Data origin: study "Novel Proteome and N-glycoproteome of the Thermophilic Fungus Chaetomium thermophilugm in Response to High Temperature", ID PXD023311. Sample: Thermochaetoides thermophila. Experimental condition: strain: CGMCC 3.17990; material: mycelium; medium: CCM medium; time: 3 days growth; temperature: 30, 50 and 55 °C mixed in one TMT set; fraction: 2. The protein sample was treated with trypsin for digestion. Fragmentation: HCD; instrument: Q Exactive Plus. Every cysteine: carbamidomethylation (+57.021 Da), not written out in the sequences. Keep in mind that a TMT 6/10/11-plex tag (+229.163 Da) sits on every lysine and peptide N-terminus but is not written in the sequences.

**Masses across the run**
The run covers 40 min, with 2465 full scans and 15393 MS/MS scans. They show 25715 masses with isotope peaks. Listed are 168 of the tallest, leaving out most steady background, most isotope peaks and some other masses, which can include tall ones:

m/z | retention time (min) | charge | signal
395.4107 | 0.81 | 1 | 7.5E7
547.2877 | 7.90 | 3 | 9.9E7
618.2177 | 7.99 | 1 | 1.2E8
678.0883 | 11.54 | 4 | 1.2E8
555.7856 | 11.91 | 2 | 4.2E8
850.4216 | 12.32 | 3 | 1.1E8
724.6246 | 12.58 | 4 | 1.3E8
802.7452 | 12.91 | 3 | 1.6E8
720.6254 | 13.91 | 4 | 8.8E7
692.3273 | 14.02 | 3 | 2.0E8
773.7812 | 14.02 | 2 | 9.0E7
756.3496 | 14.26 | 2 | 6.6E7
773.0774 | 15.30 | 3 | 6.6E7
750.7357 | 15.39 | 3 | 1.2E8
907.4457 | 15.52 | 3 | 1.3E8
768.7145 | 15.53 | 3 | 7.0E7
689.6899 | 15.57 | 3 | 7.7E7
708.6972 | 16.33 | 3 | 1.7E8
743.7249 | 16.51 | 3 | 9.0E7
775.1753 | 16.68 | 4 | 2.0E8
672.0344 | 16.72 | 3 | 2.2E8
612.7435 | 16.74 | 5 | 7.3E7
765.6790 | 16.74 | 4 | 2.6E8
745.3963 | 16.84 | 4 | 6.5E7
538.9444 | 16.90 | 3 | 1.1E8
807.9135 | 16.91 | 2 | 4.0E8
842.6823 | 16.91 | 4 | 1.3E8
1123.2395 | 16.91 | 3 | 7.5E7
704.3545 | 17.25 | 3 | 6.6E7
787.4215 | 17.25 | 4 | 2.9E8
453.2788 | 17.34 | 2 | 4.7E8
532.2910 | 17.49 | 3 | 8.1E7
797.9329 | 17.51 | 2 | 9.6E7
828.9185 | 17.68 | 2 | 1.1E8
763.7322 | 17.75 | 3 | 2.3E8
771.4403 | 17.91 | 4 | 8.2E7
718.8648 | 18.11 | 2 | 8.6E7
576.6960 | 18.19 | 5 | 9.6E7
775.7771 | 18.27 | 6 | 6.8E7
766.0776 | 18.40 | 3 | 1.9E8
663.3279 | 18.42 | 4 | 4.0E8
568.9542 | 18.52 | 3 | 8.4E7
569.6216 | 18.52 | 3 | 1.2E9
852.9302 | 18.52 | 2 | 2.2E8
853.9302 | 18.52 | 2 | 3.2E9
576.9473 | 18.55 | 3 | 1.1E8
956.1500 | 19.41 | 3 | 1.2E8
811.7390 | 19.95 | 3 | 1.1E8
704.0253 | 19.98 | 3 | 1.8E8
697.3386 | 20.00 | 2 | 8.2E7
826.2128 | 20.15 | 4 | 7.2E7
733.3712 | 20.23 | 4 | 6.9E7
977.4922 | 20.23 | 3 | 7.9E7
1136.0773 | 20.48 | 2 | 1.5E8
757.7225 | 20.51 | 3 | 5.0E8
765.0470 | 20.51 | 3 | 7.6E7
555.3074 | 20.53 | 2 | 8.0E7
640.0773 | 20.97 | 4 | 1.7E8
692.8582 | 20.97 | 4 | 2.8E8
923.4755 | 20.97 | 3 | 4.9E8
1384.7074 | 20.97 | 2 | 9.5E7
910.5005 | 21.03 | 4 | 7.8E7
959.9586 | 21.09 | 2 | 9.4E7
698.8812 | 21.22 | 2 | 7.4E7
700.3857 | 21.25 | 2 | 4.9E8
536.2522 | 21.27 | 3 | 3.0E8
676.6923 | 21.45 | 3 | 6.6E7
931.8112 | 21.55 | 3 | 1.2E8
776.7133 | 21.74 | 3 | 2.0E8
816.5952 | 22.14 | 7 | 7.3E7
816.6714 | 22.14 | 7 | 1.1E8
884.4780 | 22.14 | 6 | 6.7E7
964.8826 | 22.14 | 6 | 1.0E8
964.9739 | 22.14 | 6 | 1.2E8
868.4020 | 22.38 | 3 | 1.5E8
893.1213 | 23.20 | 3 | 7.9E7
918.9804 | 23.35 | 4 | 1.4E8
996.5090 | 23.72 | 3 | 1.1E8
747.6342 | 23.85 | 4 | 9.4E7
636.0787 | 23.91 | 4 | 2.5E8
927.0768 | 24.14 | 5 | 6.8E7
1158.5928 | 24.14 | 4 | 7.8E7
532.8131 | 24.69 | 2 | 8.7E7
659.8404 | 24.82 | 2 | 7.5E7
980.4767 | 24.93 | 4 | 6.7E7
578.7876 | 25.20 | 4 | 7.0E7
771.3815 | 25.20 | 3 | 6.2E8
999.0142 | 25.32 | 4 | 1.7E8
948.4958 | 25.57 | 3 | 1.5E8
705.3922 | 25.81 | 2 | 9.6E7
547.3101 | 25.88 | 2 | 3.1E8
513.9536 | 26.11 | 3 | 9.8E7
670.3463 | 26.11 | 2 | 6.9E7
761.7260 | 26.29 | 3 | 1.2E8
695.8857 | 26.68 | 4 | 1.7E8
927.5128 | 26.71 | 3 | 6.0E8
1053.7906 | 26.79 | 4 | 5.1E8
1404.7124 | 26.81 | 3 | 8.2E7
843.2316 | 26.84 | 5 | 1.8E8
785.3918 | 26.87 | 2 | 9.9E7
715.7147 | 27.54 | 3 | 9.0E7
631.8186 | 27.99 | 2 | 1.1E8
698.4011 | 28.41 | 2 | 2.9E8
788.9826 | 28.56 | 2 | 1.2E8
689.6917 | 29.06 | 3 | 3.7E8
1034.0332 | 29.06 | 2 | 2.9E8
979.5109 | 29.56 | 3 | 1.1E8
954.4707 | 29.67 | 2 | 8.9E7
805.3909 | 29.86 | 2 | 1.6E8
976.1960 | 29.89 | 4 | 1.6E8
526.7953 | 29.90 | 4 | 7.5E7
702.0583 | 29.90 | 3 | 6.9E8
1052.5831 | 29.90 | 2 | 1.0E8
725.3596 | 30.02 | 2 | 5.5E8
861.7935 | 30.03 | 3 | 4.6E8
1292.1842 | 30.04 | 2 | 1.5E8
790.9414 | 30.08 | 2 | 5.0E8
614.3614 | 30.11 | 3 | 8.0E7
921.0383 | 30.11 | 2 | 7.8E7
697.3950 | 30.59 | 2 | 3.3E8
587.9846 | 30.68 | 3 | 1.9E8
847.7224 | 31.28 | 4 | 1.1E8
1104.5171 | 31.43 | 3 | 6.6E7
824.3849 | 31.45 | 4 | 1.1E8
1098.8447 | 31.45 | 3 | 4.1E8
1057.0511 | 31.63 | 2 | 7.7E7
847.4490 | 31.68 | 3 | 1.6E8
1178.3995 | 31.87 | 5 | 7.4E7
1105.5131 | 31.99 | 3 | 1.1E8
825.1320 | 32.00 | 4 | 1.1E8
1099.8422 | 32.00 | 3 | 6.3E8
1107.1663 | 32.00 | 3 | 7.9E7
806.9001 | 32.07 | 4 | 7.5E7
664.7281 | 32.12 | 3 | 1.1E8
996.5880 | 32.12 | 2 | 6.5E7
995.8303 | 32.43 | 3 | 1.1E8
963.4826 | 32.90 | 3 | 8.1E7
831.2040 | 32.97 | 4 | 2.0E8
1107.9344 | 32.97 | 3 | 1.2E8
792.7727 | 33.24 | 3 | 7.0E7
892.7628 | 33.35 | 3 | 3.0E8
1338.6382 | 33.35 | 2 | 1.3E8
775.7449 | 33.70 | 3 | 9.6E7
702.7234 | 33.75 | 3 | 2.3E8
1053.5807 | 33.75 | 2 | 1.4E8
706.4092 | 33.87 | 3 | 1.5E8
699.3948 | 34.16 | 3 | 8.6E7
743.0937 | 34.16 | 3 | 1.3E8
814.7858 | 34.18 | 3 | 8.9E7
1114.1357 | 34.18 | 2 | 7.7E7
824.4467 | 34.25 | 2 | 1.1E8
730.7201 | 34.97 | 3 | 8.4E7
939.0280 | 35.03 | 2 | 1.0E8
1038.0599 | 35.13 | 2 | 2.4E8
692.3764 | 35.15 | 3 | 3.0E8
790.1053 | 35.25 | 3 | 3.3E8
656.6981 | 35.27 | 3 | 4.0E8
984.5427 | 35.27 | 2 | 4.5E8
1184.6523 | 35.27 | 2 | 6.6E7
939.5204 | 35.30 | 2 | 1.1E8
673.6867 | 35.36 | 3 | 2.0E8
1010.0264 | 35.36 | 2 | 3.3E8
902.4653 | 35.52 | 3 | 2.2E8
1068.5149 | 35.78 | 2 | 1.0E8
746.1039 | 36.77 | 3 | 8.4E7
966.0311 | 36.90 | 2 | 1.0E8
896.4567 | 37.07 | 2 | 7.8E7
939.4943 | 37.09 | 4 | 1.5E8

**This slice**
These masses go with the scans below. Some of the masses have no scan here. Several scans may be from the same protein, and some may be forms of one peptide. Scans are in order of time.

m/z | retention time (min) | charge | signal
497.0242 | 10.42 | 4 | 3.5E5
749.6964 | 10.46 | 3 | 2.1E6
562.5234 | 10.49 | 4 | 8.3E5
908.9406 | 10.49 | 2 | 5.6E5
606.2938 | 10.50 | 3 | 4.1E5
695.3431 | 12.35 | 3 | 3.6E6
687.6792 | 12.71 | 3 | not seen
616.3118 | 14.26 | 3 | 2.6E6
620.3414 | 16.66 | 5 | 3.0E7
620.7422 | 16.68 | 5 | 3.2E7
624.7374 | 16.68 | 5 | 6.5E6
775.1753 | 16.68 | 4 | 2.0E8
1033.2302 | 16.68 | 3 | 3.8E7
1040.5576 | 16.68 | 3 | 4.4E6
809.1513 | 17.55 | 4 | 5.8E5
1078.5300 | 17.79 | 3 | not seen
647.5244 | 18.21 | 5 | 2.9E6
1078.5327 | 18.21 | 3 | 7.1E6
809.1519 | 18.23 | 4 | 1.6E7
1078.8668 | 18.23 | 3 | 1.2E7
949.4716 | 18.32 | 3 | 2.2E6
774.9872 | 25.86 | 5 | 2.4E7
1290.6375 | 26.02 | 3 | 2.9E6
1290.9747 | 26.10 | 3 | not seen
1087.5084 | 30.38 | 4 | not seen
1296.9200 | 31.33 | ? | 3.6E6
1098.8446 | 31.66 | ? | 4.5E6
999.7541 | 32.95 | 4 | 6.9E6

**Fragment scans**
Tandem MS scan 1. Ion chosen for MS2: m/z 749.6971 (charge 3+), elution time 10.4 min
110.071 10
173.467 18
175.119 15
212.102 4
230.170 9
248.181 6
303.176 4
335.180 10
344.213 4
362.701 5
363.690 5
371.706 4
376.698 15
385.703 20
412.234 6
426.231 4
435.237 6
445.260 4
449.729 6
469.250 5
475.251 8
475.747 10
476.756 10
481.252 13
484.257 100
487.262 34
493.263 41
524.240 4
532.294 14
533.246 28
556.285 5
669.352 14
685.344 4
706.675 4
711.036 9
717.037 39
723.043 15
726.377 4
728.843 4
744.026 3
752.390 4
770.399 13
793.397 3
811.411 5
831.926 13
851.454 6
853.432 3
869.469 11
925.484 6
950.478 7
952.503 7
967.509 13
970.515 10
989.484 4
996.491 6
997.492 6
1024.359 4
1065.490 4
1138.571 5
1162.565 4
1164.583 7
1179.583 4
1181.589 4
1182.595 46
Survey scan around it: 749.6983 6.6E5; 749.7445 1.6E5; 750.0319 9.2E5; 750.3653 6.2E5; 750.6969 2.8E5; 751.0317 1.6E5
Match: NTSHTVTPDPSARS(ph)PSQR
Certainty: fairly high, 95%
Source protein: Ubiquitin-like domain-containing protein (CTHT_0068080, G0SGZ2, Chaetomium thermophilum)
Fragment ions:
y9-H3PO4++	484.257
b9	1182.595
p-H3PO4+++	717.037
y4	487.262
y9++	533.246
b5++	385.703
b5-H2O++	376.698
y1	175.119
b4	669.352
b3	532.294
y9-H3PO4	967.509
b5	770.399
b14-H3PO4++	831.926
b6	869.469
b7	970.515
b4++	335.180
b7-H2O++	476.756
Imm-H	110.071
tag ion	230.170
b9-H2O	1164.583
b7-H2O	952.503
internal PSAR	412.234
b6++	435.237
b6-H2O	851.454
y5-H3PO4	556.285
y4-H2O	469.250
b1	344.213
b5-H2O	752.390
b2	445.260
b6-H2O++	426.231
y9	1065.490
y9-H2O++	524.240
y11-H3PO4	1179.583
y2	303.176
p-NH3+++	744.026

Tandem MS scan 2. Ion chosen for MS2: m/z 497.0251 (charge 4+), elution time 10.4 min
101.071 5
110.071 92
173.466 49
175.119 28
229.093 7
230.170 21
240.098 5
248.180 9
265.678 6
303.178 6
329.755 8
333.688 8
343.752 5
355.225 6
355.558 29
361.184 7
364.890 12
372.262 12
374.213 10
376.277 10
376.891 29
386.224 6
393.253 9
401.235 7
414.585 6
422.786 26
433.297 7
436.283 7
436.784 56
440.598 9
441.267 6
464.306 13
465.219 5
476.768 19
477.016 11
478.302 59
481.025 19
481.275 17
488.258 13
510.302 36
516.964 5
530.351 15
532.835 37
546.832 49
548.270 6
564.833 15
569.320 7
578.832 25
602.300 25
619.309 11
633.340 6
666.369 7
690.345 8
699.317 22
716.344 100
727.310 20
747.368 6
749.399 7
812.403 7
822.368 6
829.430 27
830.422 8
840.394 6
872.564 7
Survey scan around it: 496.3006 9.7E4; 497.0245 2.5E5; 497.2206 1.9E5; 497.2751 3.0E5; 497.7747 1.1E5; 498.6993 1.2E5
Match: KVGEM(ox)HINNNAQR
Certainty: high, 99%
Source protein: Uncharacterized protein (CTHT_0001800, G0RZ59, Chaetomium thermophilum)
Fragment ions:
y6	716.344
Imm-H	110.071
b4++	436.784
b5++	510.302
y1	175.119
y7	829.430
b6++	578.832
y5	602.300
y6-NH3	699.317
tag ion	230.170
p-CH4SO++++	481.025
p-CH4SO++++ 13C	481.275
y4	488.258
b3++	372.262
y3	374.213
internal NN	229.093
y7-NH3	812.403
b4	872.564
b6+++	386.224
y2	303.178
Imm-Q	101.071
b2++	343.752

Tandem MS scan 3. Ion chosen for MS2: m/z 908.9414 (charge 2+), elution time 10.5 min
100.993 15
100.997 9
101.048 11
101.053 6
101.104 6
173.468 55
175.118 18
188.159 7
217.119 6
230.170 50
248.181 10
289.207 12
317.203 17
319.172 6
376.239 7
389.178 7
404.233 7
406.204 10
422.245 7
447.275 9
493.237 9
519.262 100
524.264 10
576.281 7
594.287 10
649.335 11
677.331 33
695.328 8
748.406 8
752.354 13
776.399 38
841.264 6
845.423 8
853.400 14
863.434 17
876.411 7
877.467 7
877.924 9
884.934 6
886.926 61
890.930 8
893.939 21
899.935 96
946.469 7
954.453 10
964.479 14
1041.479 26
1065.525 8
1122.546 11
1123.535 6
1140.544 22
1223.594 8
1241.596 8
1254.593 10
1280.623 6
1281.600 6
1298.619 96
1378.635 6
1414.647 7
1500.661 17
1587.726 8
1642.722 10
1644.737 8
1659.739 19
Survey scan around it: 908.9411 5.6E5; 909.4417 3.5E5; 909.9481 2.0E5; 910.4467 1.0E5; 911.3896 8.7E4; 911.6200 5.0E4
Match: SSDGTVSTTGTTSSSGR
Certainty: high, 99%
Source protein: Uncharacterized protein (CTHT_0006440, G0RYE8, Chaetomium thermophilum)
Fragment ions:
b3	519.262
p-H2O++	899.935
y14	1298.619
tag ion	230.170
b6	776.399
b5	677.331
y11	1041.479
y12	1140.544
y1	175.118
b1	317.203
y16	1500.661
b7	863.434
y9	853.400
b8	964.479
y8	752.354
a1	289.207
a5	649.335
b10	1122.546
y6	594.287
y4	406.204
y10	954.453
y5	493.237
b11	1223.594
b9	1065.525
a6	748.406
y13	1241.596
b7-H2O	845.423
y7	695.328
b4	576.281
a2	376.239
b8-H2O	946.469
b2	404.233
y4-NH3	389.178
y3	319.172
y14-NH3	1281.600
y12-NH3	1123.535

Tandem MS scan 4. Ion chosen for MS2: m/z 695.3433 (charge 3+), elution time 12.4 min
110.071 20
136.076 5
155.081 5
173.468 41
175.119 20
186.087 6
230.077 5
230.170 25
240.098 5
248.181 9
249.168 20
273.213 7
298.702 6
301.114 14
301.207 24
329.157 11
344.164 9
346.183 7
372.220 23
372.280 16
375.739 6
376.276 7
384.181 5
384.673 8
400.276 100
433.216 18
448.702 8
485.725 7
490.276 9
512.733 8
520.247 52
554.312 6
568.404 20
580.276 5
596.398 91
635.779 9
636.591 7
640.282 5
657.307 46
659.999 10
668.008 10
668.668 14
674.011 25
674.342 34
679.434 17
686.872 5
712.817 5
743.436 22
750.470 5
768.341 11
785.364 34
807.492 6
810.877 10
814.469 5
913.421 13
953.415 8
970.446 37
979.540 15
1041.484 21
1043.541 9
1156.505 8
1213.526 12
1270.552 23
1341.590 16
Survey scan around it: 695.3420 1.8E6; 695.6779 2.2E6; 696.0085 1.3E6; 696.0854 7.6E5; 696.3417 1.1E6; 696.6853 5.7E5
Match: AVPVM(ox)AGGDAGQQHSSGNR
Certainty: high, 99%
Source protein: intramembrane prenyl-peptidase Rce1 (CTHT_0023940, G0S535, Chaetomium thermophilum)
Fragment ions:
b2	400.276
b4	596.398
y5	520.247
y6	657.307
y9	970.446
p-CH4SO+++ 13C	674.342
y7	785.364
p-CH4SO+++	674.011
tag ion	230.170
b1	301.207
y13	1270.552
b5	743.436
y10	1041.484
y1	175.119
Imm-H	110.071
a4	568.404
y4	433.216
b5-CH4SO	679.434
y14	1341.590
a2	372.280
b9-CH4SO	979.540
internal AGGD	301.114
y8	913.421
y12	1213.526
y6++	329.157
y7-NH3	768.341
b9	1043.541
y13++	635.779
internal PVM(ox)	344.164
y7-NH3++	384.673
y9-NH3	953.415
y11	1156.505
y8-NH3++	448.702
y10-NH3++	512.733
y9++	485.725
y3	346.183
a1	273.213
internal GQ	186.087
b7-CH4SO	807.492
b6-CH4SO	750.470
internal GGD	230.077
b6	814.469
y7-H2O++	384.181
y6-NH3	640.282

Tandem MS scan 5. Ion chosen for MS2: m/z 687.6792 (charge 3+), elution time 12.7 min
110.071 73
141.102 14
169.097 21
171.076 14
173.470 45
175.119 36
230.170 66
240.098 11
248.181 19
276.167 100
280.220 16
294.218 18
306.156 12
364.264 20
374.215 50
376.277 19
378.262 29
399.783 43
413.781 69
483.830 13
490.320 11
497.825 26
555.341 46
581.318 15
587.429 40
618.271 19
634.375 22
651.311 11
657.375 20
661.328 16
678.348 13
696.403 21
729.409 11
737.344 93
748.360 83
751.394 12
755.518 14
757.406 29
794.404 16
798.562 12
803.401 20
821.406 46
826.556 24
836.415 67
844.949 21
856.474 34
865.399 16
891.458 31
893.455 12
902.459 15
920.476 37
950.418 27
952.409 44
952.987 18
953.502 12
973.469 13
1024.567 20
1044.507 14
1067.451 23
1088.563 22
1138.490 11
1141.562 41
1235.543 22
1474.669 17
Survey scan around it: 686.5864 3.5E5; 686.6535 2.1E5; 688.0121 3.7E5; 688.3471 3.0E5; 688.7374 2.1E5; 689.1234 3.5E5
Match: M(ox)NTAGTVPAHVSTASDTR
Certainty: fairly high, 90%
Source protein: General negative regulator of transcription subunit 1 (CTHT_0042750, G0SAL9, Chaetomium thermophilum)
Fragment ions:
y2	276.167
y7	737.344
Imm-H	110.071
y8	836.415
tag ion	230.170
b6	821.406
y11	1141.562
b7	920.476
y1	175.119
b7-CH4SO	856.474
b6-CH4SO	757.406
b9	1088.563
b9-CH4SO	1024.567
b6-H2O	803.401
b7-H2O	902.459
y10	1044.507
y9	973.469
internal PAH	306.156

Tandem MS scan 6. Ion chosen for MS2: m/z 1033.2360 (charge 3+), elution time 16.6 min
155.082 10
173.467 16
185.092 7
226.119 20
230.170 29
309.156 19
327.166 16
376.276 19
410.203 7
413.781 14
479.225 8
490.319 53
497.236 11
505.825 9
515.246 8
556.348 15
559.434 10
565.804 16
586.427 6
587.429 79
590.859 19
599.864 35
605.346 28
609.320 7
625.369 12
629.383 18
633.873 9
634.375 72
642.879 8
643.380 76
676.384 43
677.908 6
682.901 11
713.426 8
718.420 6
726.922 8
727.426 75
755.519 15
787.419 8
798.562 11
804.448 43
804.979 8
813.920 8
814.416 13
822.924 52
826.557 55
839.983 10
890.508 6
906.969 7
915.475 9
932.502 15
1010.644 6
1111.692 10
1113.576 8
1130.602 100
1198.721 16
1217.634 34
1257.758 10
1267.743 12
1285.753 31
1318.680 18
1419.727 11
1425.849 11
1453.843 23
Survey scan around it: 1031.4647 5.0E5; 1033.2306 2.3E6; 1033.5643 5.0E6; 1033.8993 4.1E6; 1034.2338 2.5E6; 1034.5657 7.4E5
Match: KPAAPSTSSPAPGATTSPTQQADNK
Certainty: fairly high, 90%
Source protein: Uncharacterized protein (CTHT_0001800, G0RZ59, Chaetomium thermophilum)
Fragment ions:
y8	1130.602
b1	587.429
b9++	643.380
b11++	727.426
b9-H2O++	634.375
b4	826.557
y2	490.319
y14++	822.924
y4	676.384
y5	804.448
b8++	599.864
y9	1217.634
b9	1285.753
tag ion	230.170
y3	605.346
b11	1453.843
internal APG	226.119
y1	376.276
b8-H2O++	590.859
internal PTQ-H2O	309.156
y10	1318.680
y8++	565.804
b8	1198.721
internal PTQ	327.166
b7++	556.348
y6	932.502
b3	755.519
b4++	413.781
y14-NH3++	814.416
b9-H2O	1267.743
y11	1419.727
a11	1425.849
b10-H2O++	682.901
a4	798.562
a9	1257.758
internal PG	155.082
b14++	839.983
b7	1111.692
a1	559.434
y6-NH3	915.475
b6++	505.825
y5-NH3	787.419
y8-NH3	1113.576
y14-H2O++	813.920
internal PGATTS	515.246
y16++	906.969
internal PS	185.092
y9++	609.320
b6	1010.644
b15++	890.508
b11-H2O++	718.420

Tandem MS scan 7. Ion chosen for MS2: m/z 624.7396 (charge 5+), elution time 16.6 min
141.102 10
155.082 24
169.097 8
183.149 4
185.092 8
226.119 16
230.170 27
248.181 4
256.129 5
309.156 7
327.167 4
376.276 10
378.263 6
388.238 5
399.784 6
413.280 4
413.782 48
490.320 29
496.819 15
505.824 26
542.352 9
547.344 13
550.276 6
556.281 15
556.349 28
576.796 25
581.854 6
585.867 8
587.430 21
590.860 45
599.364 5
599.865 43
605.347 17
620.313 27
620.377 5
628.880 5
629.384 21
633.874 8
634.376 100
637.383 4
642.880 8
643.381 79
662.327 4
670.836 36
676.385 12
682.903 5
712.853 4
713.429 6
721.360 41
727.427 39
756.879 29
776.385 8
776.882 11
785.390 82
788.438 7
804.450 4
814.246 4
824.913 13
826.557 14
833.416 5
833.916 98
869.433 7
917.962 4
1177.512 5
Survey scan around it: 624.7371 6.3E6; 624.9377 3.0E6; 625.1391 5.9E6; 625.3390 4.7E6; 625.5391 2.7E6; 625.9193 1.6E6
Match: unknown

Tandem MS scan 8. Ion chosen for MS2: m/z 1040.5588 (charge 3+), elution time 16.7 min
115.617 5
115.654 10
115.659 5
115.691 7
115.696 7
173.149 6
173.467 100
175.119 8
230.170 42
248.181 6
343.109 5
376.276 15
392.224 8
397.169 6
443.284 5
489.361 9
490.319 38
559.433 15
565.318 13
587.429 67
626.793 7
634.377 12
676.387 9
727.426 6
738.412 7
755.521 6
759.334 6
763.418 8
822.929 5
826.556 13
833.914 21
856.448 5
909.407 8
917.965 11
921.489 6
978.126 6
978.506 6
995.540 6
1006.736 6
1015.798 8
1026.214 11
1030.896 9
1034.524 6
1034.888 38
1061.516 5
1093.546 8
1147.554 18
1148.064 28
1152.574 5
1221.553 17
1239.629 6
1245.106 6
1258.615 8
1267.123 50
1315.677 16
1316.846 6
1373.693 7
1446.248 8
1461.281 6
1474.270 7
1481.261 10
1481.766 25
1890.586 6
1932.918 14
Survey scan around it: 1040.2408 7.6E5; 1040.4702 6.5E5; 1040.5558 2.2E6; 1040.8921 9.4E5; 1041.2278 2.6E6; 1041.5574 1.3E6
Match: KPAAPSTSSPAPGATTSPTQQADNK plus a sodium ion in place of a proton (+21.982 Da), site not determined
Certainty: low, 40%
Source protein: Uncharacterized protein (CTHT_0001800, G0RZ59, Chaetomium thermophilum), if the peptide is right
Fragment ions:
b1	587.429
y24++	1267.123
tag ion	230.170
p-NH3+++	1034.888
y2	490.319
y21++ 13C	1148.064
y14++	833.914
y21++	1147.554
b23++	1315.677
y1	376.276
a1	559.433
b4	826.556
b9-H2O++	634.377
y16++	917.965
y24-NH3++	1258.615
b11++	727.426
b3	755.521
y8	1152.574

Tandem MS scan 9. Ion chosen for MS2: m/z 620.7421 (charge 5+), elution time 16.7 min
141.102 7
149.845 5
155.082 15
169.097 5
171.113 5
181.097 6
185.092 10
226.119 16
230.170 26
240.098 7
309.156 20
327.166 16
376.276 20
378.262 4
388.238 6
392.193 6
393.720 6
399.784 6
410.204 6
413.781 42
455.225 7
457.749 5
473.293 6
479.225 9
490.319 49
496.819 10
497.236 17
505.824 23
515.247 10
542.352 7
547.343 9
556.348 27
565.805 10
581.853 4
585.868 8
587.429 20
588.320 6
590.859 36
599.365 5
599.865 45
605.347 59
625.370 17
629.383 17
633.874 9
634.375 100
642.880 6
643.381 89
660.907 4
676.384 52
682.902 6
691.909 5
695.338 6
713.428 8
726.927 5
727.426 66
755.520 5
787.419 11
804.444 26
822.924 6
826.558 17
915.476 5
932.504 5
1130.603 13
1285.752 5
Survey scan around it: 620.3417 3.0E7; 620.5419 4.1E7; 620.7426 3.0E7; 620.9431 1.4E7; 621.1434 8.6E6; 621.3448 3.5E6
Match: KPAAPSTSSPAPGATTSPTQQADNK selected as M+2
Certainty: high, 99%
Source protein: Uncharacterized protein (CTHT_0001800, G0RZ59, Chaetomium thermophilum)
Fragment ions:
b9-H2O++	634.375
b9++	643.381
b11++	727.426
y3	605.347
y4	676.384
y2	490.319
b8++	599.865
b4++	413.781
b8-H2O++	590.859
b7++	556.348
tag ion	230.170
y5	804.444
b6++	505.824
b1	587.429
y1	376.276
internal PTQ-H2O	309.156
b4	826.558
internal APG	226.119
internal PTQ	327.166
internal PG	155.082
y8	1130.603
y5-NH3	787.419
internal PGATTS	515.247
y8++	565.805
b6-H2O++	496.819
internal PS	185.092
b7-H2O++	547.343
internal PA-CO	141.102
internal PTQQ	455.225
y14++	822.924
b10-H2O++	682.902
y3-NH3	588.320
y5-H2O++	393.720
y2-NH3	473.293
internal PA	169.097
b9	1285.752
b10++	691.909
y6-NH3	915.476
y6	932.504
y6-H2O++	457.749
b3	755.520
b3++	378.262

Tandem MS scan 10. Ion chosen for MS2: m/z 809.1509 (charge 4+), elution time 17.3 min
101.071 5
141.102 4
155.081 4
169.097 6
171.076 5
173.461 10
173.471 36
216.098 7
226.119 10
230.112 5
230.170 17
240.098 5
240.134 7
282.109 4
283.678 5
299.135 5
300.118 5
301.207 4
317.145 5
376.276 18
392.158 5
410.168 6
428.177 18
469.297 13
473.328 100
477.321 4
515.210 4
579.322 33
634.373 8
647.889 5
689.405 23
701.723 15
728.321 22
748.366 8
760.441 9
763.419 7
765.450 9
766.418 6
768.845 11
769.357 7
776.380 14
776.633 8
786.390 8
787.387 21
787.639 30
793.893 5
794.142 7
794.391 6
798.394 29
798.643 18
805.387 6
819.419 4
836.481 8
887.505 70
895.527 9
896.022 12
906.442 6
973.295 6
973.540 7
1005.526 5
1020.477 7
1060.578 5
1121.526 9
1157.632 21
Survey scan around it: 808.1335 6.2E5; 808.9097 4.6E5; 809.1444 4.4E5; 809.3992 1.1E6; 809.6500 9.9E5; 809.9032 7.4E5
Match: NTTSN(deam)GTNTPSTSTEQPQPPTVEGNSK
Certainty: medium, 75%
Alternatives: N(deam)TTSNGTNTPSTSTEQPQPPTVEGNSK (very low, 10%)
The doubt is over which residue is modified.
Source protein: Ribosome maturation protein SDO1 (CTHT_0026450, G0S6J6, Chaetomium thermophilum)
Fragment ions for the first candidate:
y9++	579.322
b6-H2O	787.387
y9	1157.632
y1	376.276
tag ion	230.170
b9	1121.526
y4	634.373
b5	748.366
y5	763.419
b8	1020.477
b7	906.442
b6	805.387
Imm-Q	101.071
y8	1060.578

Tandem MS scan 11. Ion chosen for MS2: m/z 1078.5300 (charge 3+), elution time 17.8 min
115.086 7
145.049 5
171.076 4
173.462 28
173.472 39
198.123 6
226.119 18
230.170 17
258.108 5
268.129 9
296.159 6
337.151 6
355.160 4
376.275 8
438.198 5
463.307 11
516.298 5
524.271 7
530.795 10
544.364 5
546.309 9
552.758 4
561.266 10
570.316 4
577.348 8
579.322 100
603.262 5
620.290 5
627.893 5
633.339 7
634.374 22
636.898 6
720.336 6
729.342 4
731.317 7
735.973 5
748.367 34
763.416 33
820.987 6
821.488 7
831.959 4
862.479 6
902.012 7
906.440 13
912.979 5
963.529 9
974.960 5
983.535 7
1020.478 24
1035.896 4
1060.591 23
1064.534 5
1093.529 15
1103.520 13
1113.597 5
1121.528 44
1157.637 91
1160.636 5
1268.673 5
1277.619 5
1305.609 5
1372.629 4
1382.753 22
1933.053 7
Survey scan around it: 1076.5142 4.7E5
Match: NTTSN(deam)GTNTPSTSTEQPQPPTVEGNSK
Certainty: high, 99%
Source protein: Ribosome maturation protein SDO1 (CTHT_0026450, G0S6J6, Chaetomium thermophilum)
Fragment ions:
y9++	579.322
y9	1157.637
b9	1121.528
b5	748.367
y5	763.416
b8	1020.478
y8	1060.591
y4	634.374
y11	1382.753
internal QP	226.119
tag ion	230.170
a9	1093.529
b9-H2O	1103.520
b7	906.440
y2	463.307
y8++	530.795
y7	963.529
b3	546.309
y1	376.275
y3	577.348
b4	633.339
internal PPTVE	524.271
internal QP-CO	198.123
y6	862.479
internal PPT	296.159
internal EQP-H2O	337.151
y10-NH3	1268.673
b11	1305.609
a11	1277.619
internal EQ	258.108
internal PSTSTE	603.262
y9-H2O++	570.316
internal EQP	355.160

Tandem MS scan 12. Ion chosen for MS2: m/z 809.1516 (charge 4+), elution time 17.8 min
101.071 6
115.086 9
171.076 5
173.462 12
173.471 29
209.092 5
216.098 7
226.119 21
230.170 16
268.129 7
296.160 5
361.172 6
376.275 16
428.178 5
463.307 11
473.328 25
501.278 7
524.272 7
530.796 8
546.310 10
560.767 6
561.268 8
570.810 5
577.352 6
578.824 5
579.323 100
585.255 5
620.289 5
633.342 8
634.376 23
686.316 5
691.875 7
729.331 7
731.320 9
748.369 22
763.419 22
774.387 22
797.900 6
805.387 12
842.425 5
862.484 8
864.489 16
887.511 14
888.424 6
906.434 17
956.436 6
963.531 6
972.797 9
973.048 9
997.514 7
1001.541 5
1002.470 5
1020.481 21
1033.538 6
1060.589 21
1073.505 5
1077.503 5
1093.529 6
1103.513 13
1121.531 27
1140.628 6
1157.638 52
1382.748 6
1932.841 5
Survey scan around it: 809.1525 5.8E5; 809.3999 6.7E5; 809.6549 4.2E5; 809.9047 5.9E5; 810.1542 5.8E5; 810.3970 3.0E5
Same neutral mass as scan 11, in a different charge state and at about the same time. Shared peaks include scan 11's y5, y6, y7, y8, y8++, y9, y9++ and y11.
Match: NTTSN(deam)GTNTPSTSTEQPQPPTVEGNSK
Certainty: high, 99%
Source protein: Ribosome maturation protein SDO1 (CTHT_0026450, G0S6J6, Chaetomium thermophilum)
Fragment ions:
y9++	579.323
y9	1157.638
b9	1121.531
y4	634.376
y5	763.419
b5	748.369
b8	1020.481
internal QP	226.119
y8	1060.589
b7	906.434
tag ion	230.170
y1	376.275
b9-H2O	1103.513
b6	805.387
y2	463.307
b3	546.310
y8++	530.796
y6	862.484
b4	633.342
internal TN	216.098
internal PPTVE	524.272
y11++	691.875
y7	963.531
y11	1382.748
Imm-Q	101.071
a9	1093.529
y3	577.352
b7-H2O	888.424
internal PPT	296.160
b8-H2O	1002.470
y9-NH3++	570.810

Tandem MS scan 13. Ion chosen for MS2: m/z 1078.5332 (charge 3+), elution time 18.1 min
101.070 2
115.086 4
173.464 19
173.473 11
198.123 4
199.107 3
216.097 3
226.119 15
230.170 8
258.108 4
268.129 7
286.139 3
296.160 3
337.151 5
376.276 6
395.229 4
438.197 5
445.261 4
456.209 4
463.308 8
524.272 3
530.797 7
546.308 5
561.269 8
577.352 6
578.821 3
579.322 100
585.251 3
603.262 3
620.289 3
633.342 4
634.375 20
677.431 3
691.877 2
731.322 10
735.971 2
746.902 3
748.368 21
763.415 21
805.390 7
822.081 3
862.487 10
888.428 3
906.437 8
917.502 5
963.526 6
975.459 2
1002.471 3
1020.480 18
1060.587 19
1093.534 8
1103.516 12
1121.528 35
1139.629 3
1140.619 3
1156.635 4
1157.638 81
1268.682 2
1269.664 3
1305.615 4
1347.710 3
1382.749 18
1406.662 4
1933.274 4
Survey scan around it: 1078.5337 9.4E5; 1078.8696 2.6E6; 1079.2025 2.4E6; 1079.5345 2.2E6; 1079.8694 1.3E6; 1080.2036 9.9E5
The same neutral mass as scan 12, in a different charge state and at about the same time. Shared peaks include scan 12's y6, y7, y8, y8++, y9, y9++, y11 and y11++.
Match: NTTSN(deam)GTNTPSTSTEQPQPPTVEGNSK
Certainty: high, 99%
Source protein: Ribosome maturation protein SDO1 (CTHT_0026450, G0S6J6, Chaetomium thermophilum)
Fragment ions:
y9++	579.322
y9	1157.638
b9	1121.528
b5	748.368
y5	763.415
y4	634.375
y8	1060.587
b8	1020.480
y11	1382.749
internal QP	226.119
b9-H2O	1103.516
y6	862.487
tag ion	230.170
a9	1093.534
b7	906.437
y2	463.308
b6	805.390
y8++	530.797
internal TPS-H2O	268.129
y3	577.352
y1	376.276
y7	963.526
b3	546.308
internal QP-CO	198.123
b11	1305.615
b4	633.342
internal PPTV	395.229
internal TEQP	456.209
b12	1406.662
internal EQ	258.108
b2	445.261
y9-NH3	1140.619
internal TPS	286.139
internal PPTVE	524.272
internal PSTSTE	603.262
internal PPT	296.160
internal TN	216.097
internal TP	199.107
y12-H2O++	746.902
b7-H2O	888.428
y9-H2O	1139.629
b8-H2O	1002.471
Imm-Q	101.070
y11++	691.877

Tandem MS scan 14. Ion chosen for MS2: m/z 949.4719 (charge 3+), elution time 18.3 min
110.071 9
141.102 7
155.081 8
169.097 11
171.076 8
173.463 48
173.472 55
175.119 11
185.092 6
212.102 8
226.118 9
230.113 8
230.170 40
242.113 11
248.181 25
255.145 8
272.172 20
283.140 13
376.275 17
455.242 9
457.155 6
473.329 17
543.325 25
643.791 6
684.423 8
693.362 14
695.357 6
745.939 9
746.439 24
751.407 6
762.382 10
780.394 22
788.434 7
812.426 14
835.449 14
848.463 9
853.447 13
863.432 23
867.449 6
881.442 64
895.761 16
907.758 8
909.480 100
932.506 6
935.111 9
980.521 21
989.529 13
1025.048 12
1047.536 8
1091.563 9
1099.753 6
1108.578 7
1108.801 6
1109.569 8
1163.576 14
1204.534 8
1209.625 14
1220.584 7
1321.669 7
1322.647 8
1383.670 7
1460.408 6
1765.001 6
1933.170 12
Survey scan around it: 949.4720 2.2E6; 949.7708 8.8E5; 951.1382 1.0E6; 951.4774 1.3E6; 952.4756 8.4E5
Match: SSTTSSTPGQGTSTQTQAPGPDSALPR
Certainty: high, 99%
Source protein: Ubiquitin-like domain-containing protein (CTHT_0068080, G0SGZ2, Chaetomium thermophilum)
Fragment ions:
y9	909.480
b7	881.442
tag ion	230.170
y5	543.325
b7-H2O	863.432
b6	780.394
y10	980.521
y2	272.172
b10	1163.576
b5	693.362
y12	1209.625
y8	812.426
a7	853.447
internal PGQ	283.140
internal AP	169.097
y1	175.119
b6-H2O	762.382
y9++	455.242
internal APG	226.118
internal TQ-H2O	212.102
y2-NH3	255.145
internal PG	155.081
internal TQ	230.113
internal AP-CO	141.102
y11	1108.578

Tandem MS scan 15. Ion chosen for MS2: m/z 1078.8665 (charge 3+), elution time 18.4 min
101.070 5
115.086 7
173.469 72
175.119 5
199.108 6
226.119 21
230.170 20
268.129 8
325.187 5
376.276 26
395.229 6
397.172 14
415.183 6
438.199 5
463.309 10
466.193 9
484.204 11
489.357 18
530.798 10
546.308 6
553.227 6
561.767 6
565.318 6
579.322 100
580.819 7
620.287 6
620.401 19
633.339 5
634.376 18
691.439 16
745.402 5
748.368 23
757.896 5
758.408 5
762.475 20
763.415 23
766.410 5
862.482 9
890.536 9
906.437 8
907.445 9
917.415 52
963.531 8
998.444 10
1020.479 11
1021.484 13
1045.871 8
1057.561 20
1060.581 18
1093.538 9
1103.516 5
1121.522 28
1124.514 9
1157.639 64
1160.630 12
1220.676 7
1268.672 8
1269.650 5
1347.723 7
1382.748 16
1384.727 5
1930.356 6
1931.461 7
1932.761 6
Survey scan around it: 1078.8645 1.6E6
Match: NTTSN(deam)GTNTPSTSTEQPQPPTVEGNSK selected as M+1
Certainty: fairly high, 90%
Source protein: Ribosome maturation protein SDO1 (CTHT_0026450, G0S6J6, Chaetomium thermophilum)
Fragment ions:
y9++	579.322
y9	1157.639
b9	1121.522
y1	376.276
b5	748.368
y5	763.415
internal QP	226.119
tag ion	230.170
y4	634.376
y8	1060.581
y11	1382.748
b8 13C	1021.484
b8	1020.479
y2	463.309
y8++	530.798
a9	1093.538
b7 13C	907.445
y6	862.482
b7	906.437
y10-NH3	1268.672
y7	963.531
b3	546.308
internal PPTV	395.229
internal TP	199.108
b9-H2O	1103.516
Imm-Q	101.070
b4	633.339
y5-H2O	745.402

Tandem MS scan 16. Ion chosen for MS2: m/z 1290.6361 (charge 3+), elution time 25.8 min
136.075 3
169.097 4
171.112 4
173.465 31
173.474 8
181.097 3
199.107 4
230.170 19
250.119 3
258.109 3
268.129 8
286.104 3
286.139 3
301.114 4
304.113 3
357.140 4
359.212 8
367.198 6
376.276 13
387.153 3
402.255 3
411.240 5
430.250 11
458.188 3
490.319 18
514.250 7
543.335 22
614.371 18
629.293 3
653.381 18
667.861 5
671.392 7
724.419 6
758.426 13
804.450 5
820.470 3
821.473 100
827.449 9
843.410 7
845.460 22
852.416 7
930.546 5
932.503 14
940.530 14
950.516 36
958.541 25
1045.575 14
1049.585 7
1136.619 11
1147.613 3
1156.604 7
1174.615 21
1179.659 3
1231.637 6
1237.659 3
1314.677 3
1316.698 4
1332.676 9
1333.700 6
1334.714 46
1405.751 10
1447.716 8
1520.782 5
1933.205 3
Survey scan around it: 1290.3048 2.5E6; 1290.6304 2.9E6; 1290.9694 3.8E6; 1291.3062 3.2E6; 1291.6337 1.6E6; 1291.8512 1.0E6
Match: EAIAGSSISEGTN(deam)GQAVTSDTAADAPTSVEPAYNK selected as M+1
Certainty: fairly high, 90%
Source protein: Uncharacterized protein (CTHT_0001800, G0RZ59, Chaetomium thermophilum)
Fragment ions:
y5	821.473
y10	1334.714
y6	950.516
b8	958.541
b3	543.335
b7	845.460
b10	1174.615
tag ion	230.170
y3	653.381
y2	490.319
b4	614.371
b8-H2O	940.530
y6-H2O	932.503
b9	1045.575
y1	376.276
b6	758.426
b2	430.250
y8	1136.619
y11	1405.751
b12	1332.676
b7-H2O	827.449
internal PTS-H2O	268.129
b13	1447.716
b1	359.212
y7	1049.585
internal PTSVE	514.250
b5	671.392
b10-H2O	1156.604
y4	724.419
b11	1231.637
y10++	667.861
y12	1520.782
a8	930.546
y5++	411.240
y5-NH3	804.450
y10-H2O	1316.698
internal AV	171.112
internal AP	169.097
internal PT	199.107
internal N(deam)GQ	301.114
y9	1237.659
internal PTS	286.139
internal PT-H2O	181.097
internal TSD	304.113
b12-H2O	1314.677
Imm-Y	136.075
internal AAD	258.109
a2	402.255
internal TSD-H2O	286.104

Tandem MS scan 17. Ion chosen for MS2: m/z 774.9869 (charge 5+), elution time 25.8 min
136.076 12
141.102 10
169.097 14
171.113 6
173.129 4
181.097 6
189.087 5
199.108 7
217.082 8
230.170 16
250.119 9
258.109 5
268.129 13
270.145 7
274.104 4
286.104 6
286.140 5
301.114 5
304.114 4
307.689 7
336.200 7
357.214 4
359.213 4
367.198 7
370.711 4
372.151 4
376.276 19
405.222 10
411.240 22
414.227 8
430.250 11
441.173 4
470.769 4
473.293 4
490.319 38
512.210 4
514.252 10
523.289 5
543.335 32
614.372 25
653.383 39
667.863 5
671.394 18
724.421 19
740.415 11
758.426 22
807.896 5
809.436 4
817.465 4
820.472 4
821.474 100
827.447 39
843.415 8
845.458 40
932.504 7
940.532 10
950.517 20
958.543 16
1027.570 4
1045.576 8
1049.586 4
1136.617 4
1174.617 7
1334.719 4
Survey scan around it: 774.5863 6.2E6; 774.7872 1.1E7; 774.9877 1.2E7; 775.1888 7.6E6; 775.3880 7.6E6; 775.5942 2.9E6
Match: EAIAGSSISEGTN(deam)GQAVTSDTAADAPTSVEPAYNK selected as M+2
Certainty: medium, 80%
Alternatives: EAIAGSSISEGTNGQAVTSDTAADAPTSVEPAYNK selected as M+3 (very low, 5%)
The 1 Da shift has two readings: isotope or deamidation.
Source protein: Uncharacterized protein (CTHT_0001800, G0RZ59, Chaetomium thermophilum)
Fragment ions for the first candidate:
y5	821.474
b7	845.458
y3	653.383
b7-H2O	827.447
y2	490.319
b3	543.335
b4	614.372
y5++	411.240
b6	758.426
y6	950.517
y4	724.421
y1	376.276
b5	671.394
tag ion	230.170
b8	958.543
internal AP	169.097
internal PTS-H2O	268.129
Imm-Y	136.076
b2	430.250
b6-H2O	740.415
internal PTSVE	514.252
internal AP-CO	141.102
b8-H2O	940.532
b9	1045.576
internal SE	217.082
b10	1174.617
internal PT	199.108
y6-H2O	932.504
internal APT	270.145
internal PT-H2O	181.097
internal AV	171.113
internal TSD-H2O	286.104
internal PTS	286.140
y10++	667.863
internal TS	189.087
internal N(deam)GQ	301.114
internal AAD	258.109
a7	817.465
y8	1136.617
y2-NH3	473.293
y10	1334.719
y7	1049.586
internal N(deam)GQA	372.151
b1	359.213
internal SEG	274.104
b9-H2O	1027.570
internal TSD	304.114

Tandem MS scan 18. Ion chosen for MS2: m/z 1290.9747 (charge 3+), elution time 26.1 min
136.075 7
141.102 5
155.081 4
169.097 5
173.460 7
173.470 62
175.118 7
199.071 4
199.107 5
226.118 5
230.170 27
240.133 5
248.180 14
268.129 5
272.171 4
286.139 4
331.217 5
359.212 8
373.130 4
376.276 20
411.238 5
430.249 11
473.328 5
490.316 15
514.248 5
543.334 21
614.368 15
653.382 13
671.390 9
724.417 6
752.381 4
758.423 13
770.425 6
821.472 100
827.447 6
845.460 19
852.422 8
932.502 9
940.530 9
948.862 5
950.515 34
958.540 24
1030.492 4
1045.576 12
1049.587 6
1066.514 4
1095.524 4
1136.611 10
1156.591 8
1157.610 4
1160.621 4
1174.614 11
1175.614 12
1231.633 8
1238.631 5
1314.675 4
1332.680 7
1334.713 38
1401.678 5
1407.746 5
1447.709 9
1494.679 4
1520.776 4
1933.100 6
Match: EAIAGSSISEGTN(deam)GQAVTSDTAADAPTSVEPAYNK selected as M+2
Certainty: fairly high, 85%
Source protein: Uncharacterized protein (CTHT_0001800, G0RZ59, Chaetomium thermophilum)
Fragment ions:
y5	821.472
y10	1334.713
y6	950.515
tag ion	230.170
b8	958.540
b3	543.334
y1	376.276
b7	845.460
b4	614.368
y2	490.316
y3	653.382
b6	758.423
b10 13C	1175.614
b9	1045.576
b2	430.249
b10	1174.614
y8	1136.611
y6-H2O	932.502
b5	671.390
b8-H2O	940.530
b13	1447.709
b11	1231.633
b1	359.212
b12	1332.680
Imm-Y	136.075
b7-H2O	827.447
y7	1049.587
y4	724.417
internal AP	169.097
a1	331.217
internal AP-CO	141.102
internal PT	199.107
internal PTS-H2O	268.129
internal PTSVE	514.248
y5++	411.238
internal PTS	286.139
y12	1520.776
y12-NH3++	752.381
b12-H2O	1314.675

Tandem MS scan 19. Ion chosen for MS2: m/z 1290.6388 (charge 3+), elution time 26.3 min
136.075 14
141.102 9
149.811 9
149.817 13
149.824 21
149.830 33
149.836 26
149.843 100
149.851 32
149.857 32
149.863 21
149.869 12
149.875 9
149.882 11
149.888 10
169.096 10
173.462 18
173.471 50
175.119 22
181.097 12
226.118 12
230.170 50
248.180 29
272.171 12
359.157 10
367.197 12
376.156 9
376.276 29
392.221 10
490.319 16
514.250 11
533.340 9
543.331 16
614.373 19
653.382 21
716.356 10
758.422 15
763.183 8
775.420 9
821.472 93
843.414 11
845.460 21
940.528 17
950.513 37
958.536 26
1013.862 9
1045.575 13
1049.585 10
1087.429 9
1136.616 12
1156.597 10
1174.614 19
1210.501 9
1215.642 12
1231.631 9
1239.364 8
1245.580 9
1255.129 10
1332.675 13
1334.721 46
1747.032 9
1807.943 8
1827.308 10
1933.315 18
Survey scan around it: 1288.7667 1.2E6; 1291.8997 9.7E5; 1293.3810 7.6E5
Match: EAIAGSSISEGTN(deam)GQAVTSDTAADAPTSVEPAYNK selected as M+1
Certainty: medium, 75%
Alternatives: EAIAGSSISEGTNGQAVTSDTAADAPTSVEPAYNK selected as M+2 (very low, 10%)
The 1 Da shift has two readings: isotope or deamidation.
Source protein: Uncharacterized protein (CTHT_0001800, G0RZ59, Chaetomium thermophilum)
Fragment ions for the first candidate:
y5	821.472
tag ion	230.170
y10	1334.721
y6	950.513
y1	376.276
b8	958.536
b7	845.460
y3	653.382
b4	614.373
b10	1174.614
b8-H2O	940.528
y2	490.319
b3	543.331
b6	758.422
Imm-Y	136.075
b12	1332.675
b9	1045.575
y8	1136.616
internal PTSVE	514.250
internal DTAA	359.157
y7	1049.585
b10-H2O	1156.597
b11	1231.631

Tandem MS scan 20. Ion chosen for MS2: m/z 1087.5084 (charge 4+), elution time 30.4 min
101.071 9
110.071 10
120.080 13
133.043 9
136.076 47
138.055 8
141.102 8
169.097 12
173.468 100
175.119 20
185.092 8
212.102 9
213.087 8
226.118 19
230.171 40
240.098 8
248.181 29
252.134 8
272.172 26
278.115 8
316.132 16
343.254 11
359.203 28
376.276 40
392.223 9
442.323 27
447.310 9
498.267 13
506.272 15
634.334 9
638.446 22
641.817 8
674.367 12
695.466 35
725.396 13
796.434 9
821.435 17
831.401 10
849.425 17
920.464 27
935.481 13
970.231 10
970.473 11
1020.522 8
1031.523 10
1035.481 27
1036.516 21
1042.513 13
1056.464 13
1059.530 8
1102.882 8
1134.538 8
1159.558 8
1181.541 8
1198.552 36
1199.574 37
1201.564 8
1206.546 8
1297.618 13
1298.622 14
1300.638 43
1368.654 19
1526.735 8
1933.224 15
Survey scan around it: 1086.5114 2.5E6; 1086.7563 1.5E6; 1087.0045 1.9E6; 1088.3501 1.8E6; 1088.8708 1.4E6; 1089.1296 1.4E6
Match: QTQSFGGTYTPAM(ox)MYN(deam)VQQTGGPQSAAVYDASQQFPSR selected as M+1
Certainty: medium, 65%
Alternatives: QTQSFGGTYTPAM(ox)MYNVQ(deam)QTGGPQSAAVYDASQQFPSR selected as M+1 (very low, 15%)
Source protein: Uncharacterized protein (CTHT_0067880, G0SGX2, Chaetomium thermophilum)
Fragment ions for the first candidate:
Imm-Y	136.076
b10	1300.638
tag ion	230.171
b9	1199.574
y10	1198.552
y3	359.203
y9	1035.481
y8	920.464
b8	1036.516
y1	175.119
y12	1368.654
y7	849.425
b5	821.435
internal PAM(ox)	316.132
y4	506.272
y11 13C	1298.622
y11	1297.618
Imm-F	120.080
b7	935.481
b4	674.367
y7-H2O	831.401
internal GGP	212.102
y5	634.334
Imm-Q	101.071
y10-NH3	1181.541
y14	1526.735

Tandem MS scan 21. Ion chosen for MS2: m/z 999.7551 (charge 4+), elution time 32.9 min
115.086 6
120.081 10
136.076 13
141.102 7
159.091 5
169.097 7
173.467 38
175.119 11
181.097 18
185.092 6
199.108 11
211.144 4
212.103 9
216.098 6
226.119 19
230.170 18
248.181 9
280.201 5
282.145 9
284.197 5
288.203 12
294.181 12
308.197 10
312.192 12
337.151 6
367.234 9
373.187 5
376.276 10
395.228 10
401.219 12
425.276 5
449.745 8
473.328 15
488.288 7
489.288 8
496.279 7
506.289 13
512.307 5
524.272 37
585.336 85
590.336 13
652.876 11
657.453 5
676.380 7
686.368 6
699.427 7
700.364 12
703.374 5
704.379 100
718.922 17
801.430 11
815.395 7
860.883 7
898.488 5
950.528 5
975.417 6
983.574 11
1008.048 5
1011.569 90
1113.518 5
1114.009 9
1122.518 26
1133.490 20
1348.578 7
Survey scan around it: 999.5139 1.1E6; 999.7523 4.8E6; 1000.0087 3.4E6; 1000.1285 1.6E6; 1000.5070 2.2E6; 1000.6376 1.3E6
Match: STATNPPIPTILSSAAPPSIEPQFSQGTCDDPAELR selected as M+1
Certainty: fairly high, 90%
Source protein: 4a-hydroxytetrahydrobiopterin dehydratase (CTHT_0032640, G0S587, Chaetomium thermophilum)
Fragment ions:
b5	704.379
b8	1011.569
y5	585.336
internal PPSIE	524.272
y20++	1122.518
y10	1133.490
internal PQ	226.119
internal PT-H2O	181.097
tag ion	230.170
b4	590.336
y6	700.364
y2	288.203
internal IPT	312.192
internal IPT-H2O	294.181
b6	801.430
y1	175.119
internal PT	199.108
a8	983.574
Imm-F	120.081
internal PPI	308.197
internal PPSI	395.228
internal PPS	282.145
internal NP	212.103
y20-NH3++	1114.009
b3	489.288
y4	488.288
y12	1348.578
a5	676.380
y15++	860.883
internal AP	169.097
internal AP-CO	141.102
y7	815.395
b5-H2O	686.368
y8	975.417
internal PS	185.092
internal TN	216.098
internal PTILS	512.307
internal IPTI	425.276
b7	898.488
y20-H2O++	1113.518
internal PQF	373.187
internal PI	211.144

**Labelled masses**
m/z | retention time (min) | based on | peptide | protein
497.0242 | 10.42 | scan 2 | KVGEM(ox)HINNNAQR | Uncharacterized protein (G0RZ59)
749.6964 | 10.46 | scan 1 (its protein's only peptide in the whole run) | NTSHTVTPDPSARS(ph)PSQR | Ubiquitin-like domain-containing protein (G0SGZ2) (rests on one peptide)
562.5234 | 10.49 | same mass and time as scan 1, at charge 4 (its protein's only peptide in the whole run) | NTSHTVTPDPSARS(ph)PSQR | Ubiquitin-like domain-containing protein (G0SGZ2) (rests on one peptide)
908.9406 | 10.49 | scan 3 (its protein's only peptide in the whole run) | SSDGTVSTTGTTSSSGR | Uncharacterized protein (G0RYE8) (rests on one peptide)
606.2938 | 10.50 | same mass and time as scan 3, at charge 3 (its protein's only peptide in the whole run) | SSDGTVSTTGTTSSSGR | Uncharacterized protein (G0RYE8) (rests on one peptide)
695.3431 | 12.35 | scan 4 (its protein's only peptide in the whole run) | AVPVM(ox)AGGDAGQQHSSGNR | intramembrane prenyl-peptidase Rce1 (G0S535) (rests on one peptide)
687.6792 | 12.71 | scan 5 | M(ox)NTAGTVPAHVSTASDTR | General negative regulator of transcription subunit 1 (G0SAL9)
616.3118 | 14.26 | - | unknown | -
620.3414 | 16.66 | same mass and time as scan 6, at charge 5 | KPAAPSTSSPAPGATTSPTQQADNK | Uncharacterized protein (G0RZ59)
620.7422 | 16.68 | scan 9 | KPAAPSTSSPAPGATTSPTQQADNK selected as M+2 | Uncharacterized protein (G0RZ59)
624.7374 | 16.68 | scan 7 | unknown | -
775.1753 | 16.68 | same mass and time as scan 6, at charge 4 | KPAAPSTSSPAPGATTSPTQQADNK | Uncharacterized protein (G0RZ59)
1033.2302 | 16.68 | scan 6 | KPAAPSTSSPAPGATTSPTQQADNK | Uncharacterized protein (G0RZ59)
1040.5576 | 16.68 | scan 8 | KPAAPSTSSPAPGATTSPTQQADNK with a sodium ion in place of a proton (+21.982 Da); the site is not settled (only a guess) | Uncharacterized protein (G0RZ59), if the peptide is right
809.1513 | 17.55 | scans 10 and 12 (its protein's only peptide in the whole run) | NTTSN(deam)GTNTPSTSTEQPQPPTVEGNSK | Ribosome maturation protein SDO1 (G0S6J6) (rests on one peptide)
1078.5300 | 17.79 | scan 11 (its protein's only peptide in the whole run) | NTTSN(deam)GTNTPSTSTEQPQPPTVEGNSK | Ribosome maturation protein SDO1 (G0S6J6) (rests on one peptide)
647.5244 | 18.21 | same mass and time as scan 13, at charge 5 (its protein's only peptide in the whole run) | NTTSN(deam)GTNTPSTSTEQPQPPTVEGNSK | Ribosome maturation protein SDO1 (G0S6J6) (rests on one peptide)
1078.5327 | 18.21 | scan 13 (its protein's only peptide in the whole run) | NTTSN(deam)GTNTPSTSTEQPQPPTVEGNSK | Ribosome maturation protein SDO1 (G0S6J6) (rests on one peptide)
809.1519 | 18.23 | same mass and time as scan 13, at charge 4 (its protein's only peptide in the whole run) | NTTSN(deam)GTNTPSTSTEQPQPPTVEGNSK | Ribosome maturation protein SDO1 (G0S6J6) (rests on one peptide)
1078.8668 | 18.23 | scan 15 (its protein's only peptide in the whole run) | NTTSN(deam)GTNTPSTSTEQPQPPTVEGNSK selected as M+1 | Ribosome maturation protein SDO1 (G0S6J6) (rests on one peptide)
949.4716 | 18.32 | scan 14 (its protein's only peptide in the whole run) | SSTTSSTPGQGTSTQTQAPGPDSALPR | Ubiquitin-like domain-containing protein (G0SGZ2) (rests on one peptide)
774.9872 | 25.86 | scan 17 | EAIAGSSISEGTN(deam)GQAVTSDTAADAPTSVEPAYNK selected as M+2 (uncertain) | Uncharacterized protein (G0RZ59)
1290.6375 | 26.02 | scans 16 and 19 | EAIAGSSISEGTN(deam)GQAVTSDTAADAPTSVEPAYNK selected as M+1 | Uncharacterized protein (G0RZ59)
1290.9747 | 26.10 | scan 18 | EAIAGSSISEGTN(deam)GQAVTSDTAADAPTSVEPAYNK selected as M+2 | Uncharacterized protein (G0RZ59)
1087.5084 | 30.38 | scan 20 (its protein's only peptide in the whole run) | QTQSFGGTYTPAM(ox)MYN(deam)VQQTGGPQSAAVYDASQQFPSR selected as M+1 (uncertain) | Uncharacterized protein (G0SGX2) (rests on one peptide)
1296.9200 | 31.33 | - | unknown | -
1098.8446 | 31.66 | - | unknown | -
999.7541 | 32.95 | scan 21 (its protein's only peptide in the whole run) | STATNPPIPTILSSAAPPSIEPQFSQGTCDDPAELR selected as M+1 | 4a-hydroxytetrahydrobiopterin dehydratase (G0S587) (rests on one peptide)

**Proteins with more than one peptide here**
- Scans 1 and 14: 2 peptides of Ubiquitin-like domain-containing protein (CTHT_0068080, G0SGZ2, Chaetomium thermophilum). These scans cover residues 115-141 and 374-391 of its 795 residues.
- Scans 2, 6, 9, 16, 17, 18 and 19: 3 peptides of Uncharacterized protein (CTHT_0001800, G0RZ59, Chaetomium thermophilum). These scans cover residues 294-318, 409-421 and 466-500 of its 588 residues. Scan 8 may belong here too.